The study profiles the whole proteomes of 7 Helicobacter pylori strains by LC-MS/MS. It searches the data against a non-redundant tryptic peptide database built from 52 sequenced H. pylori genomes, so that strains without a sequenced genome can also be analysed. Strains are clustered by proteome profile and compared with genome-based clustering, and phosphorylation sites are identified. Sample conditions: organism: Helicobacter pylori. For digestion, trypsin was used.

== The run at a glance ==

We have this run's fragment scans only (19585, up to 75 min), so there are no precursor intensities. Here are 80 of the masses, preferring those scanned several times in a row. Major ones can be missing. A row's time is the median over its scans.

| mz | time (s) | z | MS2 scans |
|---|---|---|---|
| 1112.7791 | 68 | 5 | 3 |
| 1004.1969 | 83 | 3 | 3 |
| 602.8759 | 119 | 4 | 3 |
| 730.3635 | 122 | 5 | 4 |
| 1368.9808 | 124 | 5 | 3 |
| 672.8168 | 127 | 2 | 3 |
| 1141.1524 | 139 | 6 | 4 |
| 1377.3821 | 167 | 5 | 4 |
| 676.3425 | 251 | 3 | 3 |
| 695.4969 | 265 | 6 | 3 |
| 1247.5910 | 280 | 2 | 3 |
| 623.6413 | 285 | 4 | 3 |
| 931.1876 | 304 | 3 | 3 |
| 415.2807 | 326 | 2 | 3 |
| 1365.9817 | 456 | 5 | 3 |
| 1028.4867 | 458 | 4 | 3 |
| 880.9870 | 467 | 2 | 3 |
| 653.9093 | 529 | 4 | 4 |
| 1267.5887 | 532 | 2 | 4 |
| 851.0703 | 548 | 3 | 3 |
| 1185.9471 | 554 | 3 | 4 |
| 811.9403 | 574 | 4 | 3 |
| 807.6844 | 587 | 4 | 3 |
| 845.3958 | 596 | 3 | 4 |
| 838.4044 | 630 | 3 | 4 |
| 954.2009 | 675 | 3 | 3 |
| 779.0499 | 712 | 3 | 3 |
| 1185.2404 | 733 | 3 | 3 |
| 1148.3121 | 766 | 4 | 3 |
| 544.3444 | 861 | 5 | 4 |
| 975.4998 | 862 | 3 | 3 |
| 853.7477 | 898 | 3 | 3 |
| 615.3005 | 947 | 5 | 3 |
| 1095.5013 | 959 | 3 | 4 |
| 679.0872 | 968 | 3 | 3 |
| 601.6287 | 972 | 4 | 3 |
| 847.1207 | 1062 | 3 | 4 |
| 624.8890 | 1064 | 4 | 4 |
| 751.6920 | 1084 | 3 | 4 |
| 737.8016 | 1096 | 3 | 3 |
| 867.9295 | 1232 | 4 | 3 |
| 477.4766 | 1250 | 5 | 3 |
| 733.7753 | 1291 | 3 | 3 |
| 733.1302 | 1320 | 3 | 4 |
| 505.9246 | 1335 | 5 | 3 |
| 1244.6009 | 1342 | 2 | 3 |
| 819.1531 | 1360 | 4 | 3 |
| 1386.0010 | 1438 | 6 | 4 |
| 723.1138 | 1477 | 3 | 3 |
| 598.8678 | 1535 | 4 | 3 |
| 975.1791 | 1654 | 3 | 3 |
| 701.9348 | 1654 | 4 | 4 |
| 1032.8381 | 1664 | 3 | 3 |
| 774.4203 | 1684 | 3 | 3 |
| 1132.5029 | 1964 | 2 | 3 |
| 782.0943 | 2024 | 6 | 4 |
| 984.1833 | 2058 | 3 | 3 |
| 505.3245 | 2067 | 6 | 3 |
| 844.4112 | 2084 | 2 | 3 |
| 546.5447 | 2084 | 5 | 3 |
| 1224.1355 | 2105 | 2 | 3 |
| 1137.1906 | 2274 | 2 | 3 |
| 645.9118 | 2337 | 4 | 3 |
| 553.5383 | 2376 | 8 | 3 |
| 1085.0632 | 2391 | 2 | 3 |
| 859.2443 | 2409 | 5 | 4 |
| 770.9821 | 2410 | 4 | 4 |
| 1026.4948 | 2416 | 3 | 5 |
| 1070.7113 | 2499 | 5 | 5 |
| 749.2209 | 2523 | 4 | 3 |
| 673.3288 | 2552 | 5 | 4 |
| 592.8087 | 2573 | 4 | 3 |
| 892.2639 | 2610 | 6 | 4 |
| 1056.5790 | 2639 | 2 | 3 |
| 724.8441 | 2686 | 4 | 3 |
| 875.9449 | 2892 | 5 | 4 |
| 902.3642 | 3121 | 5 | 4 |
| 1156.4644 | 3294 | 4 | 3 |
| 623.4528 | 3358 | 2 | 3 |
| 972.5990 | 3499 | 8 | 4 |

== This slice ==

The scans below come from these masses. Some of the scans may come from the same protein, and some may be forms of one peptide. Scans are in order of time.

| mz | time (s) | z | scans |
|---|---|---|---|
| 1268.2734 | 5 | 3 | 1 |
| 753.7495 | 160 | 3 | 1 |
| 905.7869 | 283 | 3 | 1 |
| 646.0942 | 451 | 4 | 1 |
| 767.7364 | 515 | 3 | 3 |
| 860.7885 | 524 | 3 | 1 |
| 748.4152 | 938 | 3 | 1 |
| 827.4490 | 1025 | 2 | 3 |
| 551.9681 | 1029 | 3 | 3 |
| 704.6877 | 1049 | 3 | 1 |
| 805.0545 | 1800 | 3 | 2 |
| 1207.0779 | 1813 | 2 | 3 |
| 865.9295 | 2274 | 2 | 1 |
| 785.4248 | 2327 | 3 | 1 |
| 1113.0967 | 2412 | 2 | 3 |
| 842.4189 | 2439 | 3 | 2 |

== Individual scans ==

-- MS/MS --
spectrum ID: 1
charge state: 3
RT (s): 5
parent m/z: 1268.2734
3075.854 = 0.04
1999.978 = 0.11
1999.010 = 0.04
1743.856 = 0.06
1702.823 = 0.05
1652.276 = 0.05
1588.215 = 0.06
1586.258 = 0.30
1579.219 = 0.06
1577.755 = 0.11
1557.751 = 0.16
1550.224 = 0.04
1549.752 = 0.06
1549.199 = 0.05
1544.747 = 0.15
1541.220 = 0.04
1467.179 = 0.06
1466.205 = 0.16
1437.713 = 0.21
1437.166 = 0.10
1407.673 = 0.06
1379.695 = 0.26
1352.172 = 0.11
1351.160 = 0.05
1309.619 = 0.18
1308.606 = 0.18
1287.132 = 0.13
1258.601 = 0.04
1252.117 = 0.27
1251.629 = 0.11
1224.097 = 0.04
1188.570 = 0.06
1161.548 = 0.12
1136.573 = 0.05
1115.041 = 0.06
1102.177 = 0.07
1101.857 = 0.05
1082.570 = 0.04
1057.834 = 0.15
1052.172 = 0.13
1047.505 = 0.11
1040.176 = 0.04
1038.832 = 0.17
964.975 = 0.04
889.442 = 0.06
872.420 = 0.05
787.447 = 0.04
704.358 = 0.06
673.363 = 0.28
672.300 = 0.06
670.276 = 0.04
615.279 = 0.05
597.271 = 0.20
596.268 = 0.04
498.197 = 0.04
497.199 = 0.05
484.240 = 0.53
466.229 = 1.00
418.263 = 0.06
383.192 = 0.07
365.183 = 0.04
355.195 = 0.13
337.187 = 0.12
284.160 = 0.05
Proposed sequence: QASITMGPSGN(+0.98)GGAAGAFLDAALAQHVFNSANAGNDLSAK (85%)
From: Adhesin (alpB, A0PAR3)
Ion assignments: b5-NH3+ 484.24 | y34++ 1586.26 | y29++ 1379.70 | y13+ isotope 1309.62 | y13+ 1308.61 | y33++ 1557.75 | y15+ 1544.75 | y26++ 1287.13 | y12+ 1161.55 | y11+ 1047.51 | y25++ 1251.63 | y34-NH3++ 1577.76 | y30++ 1437.17 | b4-NH3+ 383.19 | y17+ 1743.86 | y4+ 418.26 | b7-NH3+ 672.30 | y7+ 704.36 | y14+ 1407.67 | y9+ 889.44 | b6-NH3+ 615.28 | y28++ 1351.16 | y17++ 872.42 | y20+ 1999.01 | b33-H2O++ 1541.22 | b33++ 1550.22

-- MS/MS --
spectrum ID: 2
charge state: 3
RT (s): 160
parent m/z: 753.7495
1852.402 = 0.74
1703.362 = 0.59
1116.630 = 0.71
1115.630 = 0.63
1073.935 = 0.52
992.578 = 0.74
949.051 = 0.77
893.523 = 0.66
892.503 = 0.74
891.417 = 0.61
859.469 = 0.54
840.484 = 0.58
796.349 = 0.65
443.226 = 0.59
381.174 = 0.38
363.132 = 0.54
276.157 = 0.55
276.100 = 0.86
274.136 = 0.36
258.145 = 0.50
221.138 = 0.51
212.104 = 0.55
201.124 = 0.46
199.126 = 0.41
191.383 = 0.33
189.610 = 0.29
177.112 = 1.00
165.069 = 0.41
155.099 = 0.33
Proposed sequence: M(+15.99)QSLSLLNQLGAKIDELIEK (90%)
From: DUF904 domain-containing protein (DD776_02260, A0A3N5C890)
Ion assignments: b2+ 276.10 | y17++ 949.05 | y16++ 892.50 | y18++ 992.58 | y10+ isotope 1116.63 | y10+ 1115.63 | y15-NH3++ 840.48 | y2+ 276.16 | b2-CH4SO+ 212.10 | y7+ 859.47 | b3+ 363.13 | y2-H2O+ 258.15

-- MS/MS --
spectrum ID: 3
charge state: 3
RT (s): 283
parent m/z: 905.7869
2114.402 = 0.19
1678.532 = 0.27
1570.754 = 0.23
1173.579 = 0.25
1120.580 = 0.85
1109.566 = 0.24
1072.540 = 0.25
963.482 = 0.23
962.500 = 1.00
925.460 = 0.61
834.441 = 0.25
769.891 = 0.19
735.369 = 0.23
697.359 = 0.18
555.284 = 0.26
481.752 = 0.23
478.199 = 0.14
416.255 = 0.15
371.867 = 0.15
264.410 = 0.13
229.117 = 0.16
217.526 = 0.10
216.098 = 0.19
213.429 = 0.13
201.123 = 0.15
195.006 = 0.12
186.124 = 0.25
Proposed sequence: DIK(+57.02)SSFVQFLTNTFSTGSYQLM(+15.99)K (35%)
From: a variant or close relative of CagA (cagA, Q8KZI3), if the peptide is right
Ion assignments: b8+ 962.50 | y8-H2O+ 925.46 | b9++ 555.28 | b7+ 834.44 | b9+ 1109.57 | b8++ 481.75 | b6+ 735.37 | internal-TN 216.10 | b13++ 769.89 | b2+ 229.12 | a2+ 201.12

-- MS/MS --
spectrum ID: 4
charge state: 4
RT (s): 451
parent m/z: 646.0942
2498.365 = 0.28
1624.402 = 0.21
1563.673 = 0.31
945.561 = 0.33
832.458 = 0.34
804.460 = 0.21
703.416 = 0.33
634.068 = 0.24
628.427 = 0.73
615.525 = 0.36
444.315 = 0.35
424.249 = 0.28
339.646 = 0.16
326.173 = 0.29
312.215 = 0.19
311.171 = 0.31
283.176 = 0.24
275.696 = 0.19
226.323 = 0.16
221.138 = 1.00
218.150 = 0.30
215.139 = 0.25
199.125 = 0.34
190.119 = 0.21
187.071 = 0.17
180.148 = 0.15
Proposed sequence: NPVLPIDAETLSADEALEC(+57.02)VLLAK (85%)
From: Biotin synthase (bioB, O25956)
Ion assignments: y4+ 444.32 | y7+ 832.46 | y6+ 703.42 | b3+ 311.17 | y2+ 218.15 | internal-PID 326.17 | a3+ 283.18

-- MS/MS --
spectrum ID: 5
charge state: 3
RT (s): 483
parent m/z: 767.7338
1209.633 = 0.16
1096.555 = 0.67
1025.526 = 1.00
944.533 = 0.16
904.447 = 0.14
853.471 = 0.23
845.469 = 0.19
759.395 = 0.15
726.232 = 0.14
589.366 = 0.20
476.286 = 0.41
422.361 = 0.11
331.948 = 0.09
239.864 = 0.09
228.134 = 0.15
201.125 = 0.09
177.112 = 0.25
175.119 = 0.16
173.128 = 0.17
Proposed sequence: SLNAGFFGGIQLAGDTYISTLR (90%)
From: Adhesin (alpB, A0PAR3)
Ion assignments: y9+ 1025.53 | y10+ 1096.56 | y4+ 476.29 | y7+ 853.47 | y5+ 589.37 | a2+ 173.13 | y11+ 1209.63 | y1+ 175.12 | internal-LN 228.13 | b2+ 201.13

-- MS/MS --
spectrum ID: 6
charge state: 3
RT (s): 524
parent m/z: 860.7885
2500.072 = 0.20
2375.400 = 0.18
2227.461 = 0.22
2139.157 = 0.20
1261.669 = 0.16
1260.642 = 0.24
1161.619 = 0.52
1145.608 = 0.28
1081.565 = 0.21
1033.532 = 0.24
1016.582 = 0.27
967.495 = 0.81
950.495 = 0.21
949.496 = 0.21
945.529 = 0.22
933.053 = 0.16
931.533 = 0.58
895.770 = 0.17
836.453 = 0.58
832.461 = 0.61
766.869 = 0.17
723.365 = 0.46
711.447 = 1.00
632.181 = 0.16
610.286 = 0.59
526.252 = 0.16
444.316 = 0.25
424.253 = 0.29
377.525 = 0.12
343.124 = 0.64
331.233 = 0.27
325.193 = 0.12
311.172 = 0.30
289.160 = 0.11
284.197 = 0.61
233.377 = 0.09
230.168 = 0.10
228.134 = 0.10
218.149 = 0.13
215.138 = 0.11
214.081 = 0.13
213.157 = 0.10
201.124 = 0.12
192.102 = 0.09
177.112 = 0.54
Proposed sequence: NPVLPINAETLSADEALEC(+57.02)VLLAK (90%)
From: a variant or close relative of Biotin synthase (bioB, O25956)
Ion assignments: y7+ 832.46 | b3+ 311.17 | b4+ 424.25 | y10+ 1145.61 | y3+ 331.23 | y9+ 1016.58 | y4+ 444.32 | y11+ 1260.64 | y8+ 945.53 | y2+ 218.15 | y2-NH3+ 201.12

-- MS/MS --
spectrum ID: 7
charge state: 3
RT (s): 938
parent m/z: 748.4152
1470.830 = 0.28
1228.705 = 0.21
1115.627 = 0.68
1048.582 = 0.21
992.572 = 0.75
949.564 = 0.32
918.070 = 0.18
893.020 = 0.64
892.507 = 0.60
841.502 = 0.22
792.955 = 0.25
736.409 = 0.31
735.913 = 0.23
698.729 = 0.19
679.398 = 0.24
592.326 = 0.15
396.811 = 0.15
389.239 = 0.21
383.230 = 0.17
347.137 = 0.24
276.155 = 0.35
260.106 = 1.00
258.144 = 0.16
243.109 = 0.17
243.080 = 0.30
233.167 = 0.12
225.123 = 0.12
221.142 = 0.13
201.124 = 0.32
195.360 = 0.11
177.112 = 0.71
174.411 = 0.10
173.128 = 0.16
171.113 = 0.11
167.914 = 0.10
Relative to scan 2, the neutral mass is about 16.00 Da lighter. Recurring here: that scan's y2+, y10+, y16++ and y18++. Moved by the same mass: that scan's b3+ to 347.14.
Proposed sequence: MQSLSLLNQLGAKIDELIEK (90%)
From: DUF904 domain-containing protein (DD776_02260, A0A3N5C890)
Ion assignments: b2+ 260.11 | y18++ 992.57 | y10+ 1115.63 | y16++ 892.51 | y2+ 276.16 | internal-SL 201.12 | y13++ isotope 736.41 | b2-NH3+ 243.08 | y13+ 1470.83 | b3+ 347.14 | y13++ 735.91 | y3+ 389.24 | y11+ 1228.71 | internal-NQ 243.11 | y2-H2O+ 258.14 | internal-SL-CO 173.13 | internal-LG 171.11

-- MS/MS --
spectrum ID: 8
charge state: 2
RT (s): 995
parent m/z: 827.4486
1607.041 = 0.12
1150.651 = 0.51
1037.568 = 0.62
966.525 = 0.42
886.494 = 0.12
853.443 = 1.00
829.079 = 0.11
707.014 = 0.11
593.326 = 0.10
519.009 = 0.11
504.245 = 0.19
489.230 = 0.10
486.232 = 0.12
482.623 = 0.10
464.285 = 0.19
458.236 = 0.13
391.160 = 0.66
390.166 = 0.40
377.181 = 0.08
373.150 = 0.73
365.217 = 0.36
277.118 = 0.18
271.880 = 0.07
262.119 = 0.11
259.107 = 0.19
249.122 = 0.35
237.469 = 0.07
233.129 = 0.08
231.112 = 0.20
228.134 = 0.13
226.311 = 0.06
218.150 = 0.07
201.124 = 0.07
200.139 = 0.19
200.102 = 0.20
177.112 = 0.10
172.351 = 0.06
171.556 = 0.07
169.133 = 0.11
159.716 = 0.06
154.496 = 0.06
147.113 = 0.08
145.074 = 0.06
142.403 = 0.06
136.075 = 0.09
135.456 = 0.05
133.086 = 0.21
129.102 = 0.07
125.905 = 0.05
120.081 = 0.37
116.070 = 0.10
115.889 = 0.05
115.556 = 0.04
Proposed sequence: EFNILALPYEVFAK (99%)
From: DUF1882 domain-containing protein (DB721_00815, A0A1A9H603)
Ion assignments: y7+ 853.44 | b3-H2O+ 373.15 | b3+ 391.16 | y9+ 1037.57 | y10+ 1150.65 | y8+ 966.53 | internal-PYE 390.17 | imm(F) 120.08 | y3+ 365.22 | a2+ 249.12 | b4+ 504.25 | b2-H2O+ 259.11 | y4+ 464.29 | y2-H2O+ 200.14 | b2+ 277.12 | internal-NI 228.13 | b4-H2O+ 486.23 | internal-FN 262.12 | y5+ 593.33 | internal-PYEV 489.23 | imm(Y) 136.08 | y1+ 147.11 | y2-NH3+ 201.12 | y2+ 218.15 | y1-H2O+ 129.10

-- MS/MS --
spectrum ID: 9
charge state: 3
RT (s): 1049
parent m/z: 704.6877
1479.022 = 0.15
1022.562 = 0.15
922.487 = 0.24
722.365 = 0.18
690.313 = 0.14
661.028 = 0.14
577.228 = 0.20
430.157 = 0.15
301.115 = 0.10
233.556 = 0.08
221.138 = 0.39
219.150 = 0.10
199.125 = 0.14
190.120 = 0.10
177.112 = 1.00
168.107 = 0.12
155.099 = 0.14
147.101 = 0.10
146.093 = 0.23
Proposed sequence: (+57.02)-DQEFISNSIVSLGEFIEK (40%)
From: Outer membrane protein assembly factor BamD (bamD, O25930), if the peptide is right
Ion assignments: y8+ 922.49 | b4+ 577.23 | y6+ 722.37 | b3+ 430.16 | b5+ 690.31 | b2+ 301.12

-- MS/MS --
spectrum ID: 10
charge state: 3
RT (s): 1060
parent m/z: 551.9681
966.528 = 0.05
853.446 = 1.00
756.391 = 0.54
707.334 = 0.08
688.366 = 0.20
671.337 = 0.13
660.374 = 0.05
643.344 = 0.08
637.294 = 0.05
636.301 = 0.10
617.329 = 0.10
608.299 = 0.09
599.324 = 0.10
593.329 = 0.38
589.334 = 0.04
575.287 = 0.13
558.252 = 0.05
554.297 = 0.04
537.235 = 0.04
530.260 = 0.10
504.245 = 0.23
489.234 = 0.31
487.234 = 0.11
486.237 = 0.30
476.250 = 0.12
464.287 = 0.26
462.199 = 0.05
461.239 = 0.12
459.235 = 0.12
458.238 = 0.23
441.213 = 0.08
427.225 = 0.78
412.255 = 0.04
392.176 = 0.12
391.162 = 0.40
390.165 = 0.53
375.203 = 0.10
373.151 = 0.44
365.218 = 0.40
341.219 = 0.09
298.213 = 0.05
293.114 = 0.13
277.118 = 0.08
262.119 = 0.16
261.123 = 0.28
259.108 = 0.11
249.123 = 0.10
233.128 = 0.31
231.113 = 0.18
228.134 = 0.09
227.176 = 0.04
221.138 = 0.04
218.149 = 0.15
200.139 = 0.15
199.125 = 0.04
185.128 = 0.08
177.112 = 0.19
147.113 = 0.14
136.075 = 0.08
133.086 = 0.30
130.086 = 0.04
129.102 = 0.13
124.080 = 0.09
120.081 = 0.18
Same neutral mass as scan 8, at another charge. The peaks in common include scan 8's b4+, y1+, y2+, y3+, y4+, y5+, y7+ and y8+.
Proposed sequence: EFNILALPYEVFAK (99%)
From: DUF1882 domain-containing protein (DB721_00815, A0A1A9H603)
Ion assignments: y7+ 853.45 | y7++ 427.23 | y6+ 756.39 | internal-PYE 390.17 | b3-H2O+ 373.15 | b3+ 391.16 | y3+ 365.22 | y5+ 593.33 | internal-PYEV 489.23 | internal-PY-CO 233.13 | b4-H2O+ 486.24 | internal-PY 261.12 | y4+ 464.29 | b4+ 504.25 | b6+ 688.37 | imm(F) 120.08 | internal-FN 262.12 | y2+ 218.15 | y2-H2O+ 200.14 | y1+ 147.11 | internal-YE 293.11 | y1-H2O+ 129.10 | b6-NH3+ 671.34 | a4+ 476.25 | b2-H2O+ 259.11 | a2+ 249.12 | internal-FNI 375.20 | b5+ 617.33 | internal-PYEVF 636.30 | b5-H2O+ 599.32 | internal-NIL 341.22 | internal-NI 228.13 | imm(Y) 136.08 | b2+ 277.12 | internal-LA 185.13 | internal-ILA 298.21 | a6+ 660.37 | y8+ 966.53 | internal-NILA 412.26 | internal-IL 227.18 | y1-NH3+ 130.09 | a5+ 589.33

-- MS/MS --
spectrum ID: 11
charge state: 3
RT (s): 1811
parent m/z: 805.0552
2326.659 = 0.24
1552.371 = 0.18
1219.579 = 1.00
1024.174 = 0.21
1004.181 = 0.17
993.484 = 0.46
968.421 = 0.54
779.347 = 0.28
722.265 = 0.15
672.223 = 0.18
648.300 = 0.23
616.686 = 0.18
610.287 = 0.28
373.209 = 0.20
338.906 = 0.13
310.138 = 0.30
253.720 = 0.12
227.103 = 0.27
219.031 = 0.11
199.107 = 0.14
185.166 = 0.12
Proposed sequence: VLC(+57.02)DFDAFLLPETLMSGMPEK (90%)
From: Uncharacterized protein (F7218_05970, A0A7K1P129)
Ion assignments: y11+ 1219.58 | b8+ 968.42 | y9+ 993.48 | y11++ 610.29 | y7+ 779.35 | internal-PE 227.10 | y6+ 648.30 | y3+ 373.21 | internal-PE-CO 199.11 | a2+ 185.17

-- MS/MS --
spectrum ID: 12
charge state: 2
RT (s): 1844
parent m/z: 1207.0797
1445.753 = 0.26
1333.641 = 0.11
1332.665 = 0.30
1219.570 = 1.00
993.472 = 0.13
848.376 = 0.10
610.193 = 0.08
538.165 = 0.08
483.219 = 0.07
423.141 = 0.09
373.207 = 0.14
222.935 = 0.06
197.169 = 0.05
The same neutral mass as scan 11, in a different charge state. The peaks in common include scan 11's y3+, y9+ and y11+.
Proposed sequence: VLC(+57.02)DFDAFLLPETLMSGMPEK (90%)
From: Uncharacterized protein (F7218_05970, A0A7K1P129)
Ion assignments: y11+ 1219.57 | y12+ 1332.67 | y13+ 1445.75 | y3+ 373.21 | y9+ 993.47

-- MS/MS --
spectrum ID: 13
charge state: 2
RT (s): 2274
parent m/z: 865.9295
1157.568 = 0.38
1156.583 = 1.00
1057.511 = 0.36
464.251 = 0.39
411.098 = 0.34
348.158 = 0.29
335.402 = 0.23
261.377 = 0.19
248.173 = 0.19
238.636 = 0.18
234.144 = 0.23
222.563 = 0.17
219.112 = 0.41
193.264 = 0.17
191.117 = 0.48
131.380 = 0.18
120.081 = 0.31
Proposed sequence: AFENLVSDMFLMVSK (90%)
From: D-lactate dehydrogenase (cytochrome) (C2R72_08585, A0A2T6V1C8)
Ion assignments: y10+ 1156.58 | a2+ 191.12 | b2+ 219.11 | y4+ 464.25 | y9+ 1057.51 | imm(F) 120.08 | b3+ 348.16 | y2+ 234.14

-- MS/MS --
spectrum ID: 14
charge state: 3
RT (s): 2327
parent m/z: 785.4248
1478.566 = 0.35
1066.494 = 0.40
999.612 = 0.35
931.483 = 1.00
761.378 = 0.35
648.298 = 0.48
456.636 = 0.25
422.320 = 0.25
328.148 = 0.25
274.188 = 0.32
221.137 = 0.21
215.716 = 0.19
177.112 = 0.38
Proposed sequence: LGSAILVNEANELVGILSDGDVR (60%)
From: KpsF/GutQ family sugar-phosphate isomerase (HG562_07070, A0AAE7PK64), if the peptide is right
Ion assignments: y9+ 931.48 | y6+ 648.30 | y7+ 761.38 | y2+ 274.19

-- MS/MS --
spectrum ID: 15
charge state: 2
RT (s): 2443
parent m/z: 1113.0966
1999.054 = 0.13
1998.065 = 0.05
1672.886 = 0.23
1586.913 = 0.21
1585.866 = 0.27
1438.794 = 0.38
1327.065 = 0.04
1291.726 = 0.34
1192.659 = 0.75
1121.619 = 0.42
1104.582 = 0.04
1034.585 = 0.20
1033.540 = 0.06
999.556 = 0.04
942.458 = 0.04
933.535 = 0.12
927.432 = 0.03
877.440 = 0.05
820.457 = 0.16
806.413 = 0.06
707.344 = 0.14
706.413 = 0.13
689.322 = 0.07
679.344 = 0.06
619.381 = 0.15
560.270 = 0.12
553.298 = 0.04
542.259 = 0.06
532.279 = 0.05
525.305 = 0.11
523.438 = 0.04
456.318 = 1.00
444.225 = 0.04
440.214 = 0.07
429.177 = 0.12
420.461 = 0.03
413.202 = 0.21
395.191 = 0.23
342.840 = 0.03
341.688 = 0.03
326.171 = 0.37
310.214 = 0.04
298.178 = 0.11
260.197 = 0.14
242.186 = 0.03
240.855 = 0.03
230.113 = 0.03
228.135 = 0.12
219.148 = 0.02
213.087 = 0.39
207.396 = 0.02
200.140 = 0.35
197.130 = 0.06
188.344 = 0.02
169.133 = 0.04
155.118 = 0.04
Proposed sequence: NLPDLSFFVASTLNSYPVLK (99%)
From: a variant or close relative of Outer membrane efflux protein (HPATCC43504_00042, A0AAD1G2Z6)
Ion assignments: y4+ 456.32 | y11+ 1192.66 | y10+ 1121.62 | internal-PD 213.09 | y13+ 1438.79 | internal-LPD 326.17 | a2+ 200.14 | y12+ 1291.73 | y14+ 1585.87 | y15+ 1672.89 | internal-PDLS 413.20 | y9+ 1034.59 | y7+ 820.46 | y5+ 619.38 | y2+ 260.20 | internal-PDLSFF 707.34 | y6+ 706.41 | y8+ 933.54 | internal-PDLSF 560.27 | b2+ 228.14 | a5+ 525.31 | b4+ 440.21 | b9+ 1033.54 | internal-PV 197.13 | y18+ 1998.07 | internal-PVL 310.21 | b10+ 1104.58 | b5+ 553.30 | internal-PV-CO 169.13 | y2-H2O+ 242.19

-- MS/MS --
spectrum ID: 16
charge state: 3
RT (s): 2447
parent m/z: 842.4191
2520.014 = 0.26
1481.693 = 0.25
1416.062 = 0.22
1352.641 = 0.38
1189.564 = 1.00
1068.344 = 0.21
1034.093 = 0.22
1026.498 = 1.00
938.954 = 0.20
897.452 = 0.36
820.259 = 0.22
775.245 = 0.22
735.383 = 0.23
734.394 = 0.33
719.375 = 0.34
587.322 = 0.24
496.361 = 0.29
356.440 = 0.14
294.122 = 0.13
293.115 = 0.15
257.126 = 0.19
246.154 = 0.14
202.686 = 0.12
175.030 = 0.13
Proposed sequence: QSVYLQVVQQYYEYFNNLAR (90%)
From: Outer-membrane protein of the hefABC efflux system (hefA, A0A238GUZ6)
Ion assignments: y8+ 1026.50 | y9+ 1189.56 | y10+ 1352.64 | y7+ 897.45 | b6+ 719.38 | y6+ 734.39 | y5+ 587.32 | internal-QQ 257.13 | internal-YE 293.12 | y2+ 246.15

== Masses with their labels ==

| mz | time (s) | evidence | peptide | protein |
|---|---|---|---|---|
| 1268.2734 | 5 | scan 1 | QASITMGPSGN(+0.98)GGAAGAFLDAALAQHVFNSANAGNDLSAK | alpB |
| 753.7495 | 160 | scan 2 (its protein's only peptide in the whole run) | M(+15.99)QSLSLLNQLGAKIDELIEK | DUF904 domain-containing protein (A0A3N5C890) (rests on one peptide) |
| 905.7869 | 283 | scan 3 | DIK(+57.02)SSFVQFLTNTFSTGSYQLM(+15.99)K (only a guess) | a variant or close relative of cagA, if the peptide is right |
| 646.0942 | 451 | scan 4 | NPVLPIDAETLSADEALEC(+57.02)VLLAK | bioB |
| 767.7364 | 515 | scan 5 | SLNAGFFGGIQLAGDTYISTLR | alpB |
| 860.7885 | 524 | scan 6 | NPVLPINAETLSADEALEC(+57.02)VLLAK | a variant or close relative of bioB |
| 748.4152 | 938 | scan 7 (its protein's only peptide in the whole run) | MQSLSLLNQLGAKIDELIEK | DUF904 domain-containing protein (A0A3N5C890) (rests on one peptide) |
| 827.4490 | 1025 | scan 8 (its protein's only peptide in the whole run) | EFNILALPYEVFAK | DUF1882 domain-containing protein (A0A1A9H603) (rests on one peptide) |
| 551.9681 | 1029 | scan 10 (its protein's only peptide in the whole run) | EFNILALPYEVFAK | DUF1882 domain-containing protein (A0A1A9H603) (rests on one peptide) |
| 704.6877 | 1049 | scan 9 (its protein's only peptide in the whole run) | (+57.02)-DQEFISNSIVSLGEFIEK (only a guess) | bamD, if the peptide is right (rests on one peptide) |
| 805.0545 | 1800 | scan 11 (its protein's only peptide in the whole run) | VLC(+57.02)DFDAFLLPETLMSGMPEK | Uncharacterized protein (A0A7K1P129) (rests on one peptide) |
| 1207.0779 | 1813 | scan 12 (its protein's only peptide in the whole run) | VLC(+57.02)DFDAFLLPETLMSGMPEK | Uncharacterized protein (A0A7K1P129) (rests on one peptide) |
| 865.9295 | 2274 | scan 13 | AFENLVSDMFLMVSK | D-lactate dehydrogenase (cytochrome) (A0A2T6V1C8) |
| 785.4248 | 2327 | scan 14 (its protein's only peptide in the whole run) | LGSAILVNEANELVGILSDGDVR (uncertain) | KpsF/GutQ family sugar-phosphate isomerase (A0AAE7PK64), if the peptide is right (rests on one peptide) |
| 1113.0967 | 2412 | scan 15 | NLPDLSFFVASTLNSYPVLK | a variant or close relative of Outer membrane efflux protein (A0AAD1G2Z6) |
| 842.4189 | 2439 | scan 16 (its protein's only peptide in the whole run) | QSVYLQVVQQYYEYFNNLAR | hefA (rests on one peptide) |

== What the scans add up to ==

- Scans 1 and 5: 2 peptides of Adhesin (alpB, A0PAR3). These scans cover residues 238-277 and 429-450 of its 528 residues.
- Scans 4 and 6: 2 peptides of Biotin synthase (bioB, O25956) or of its close relatives.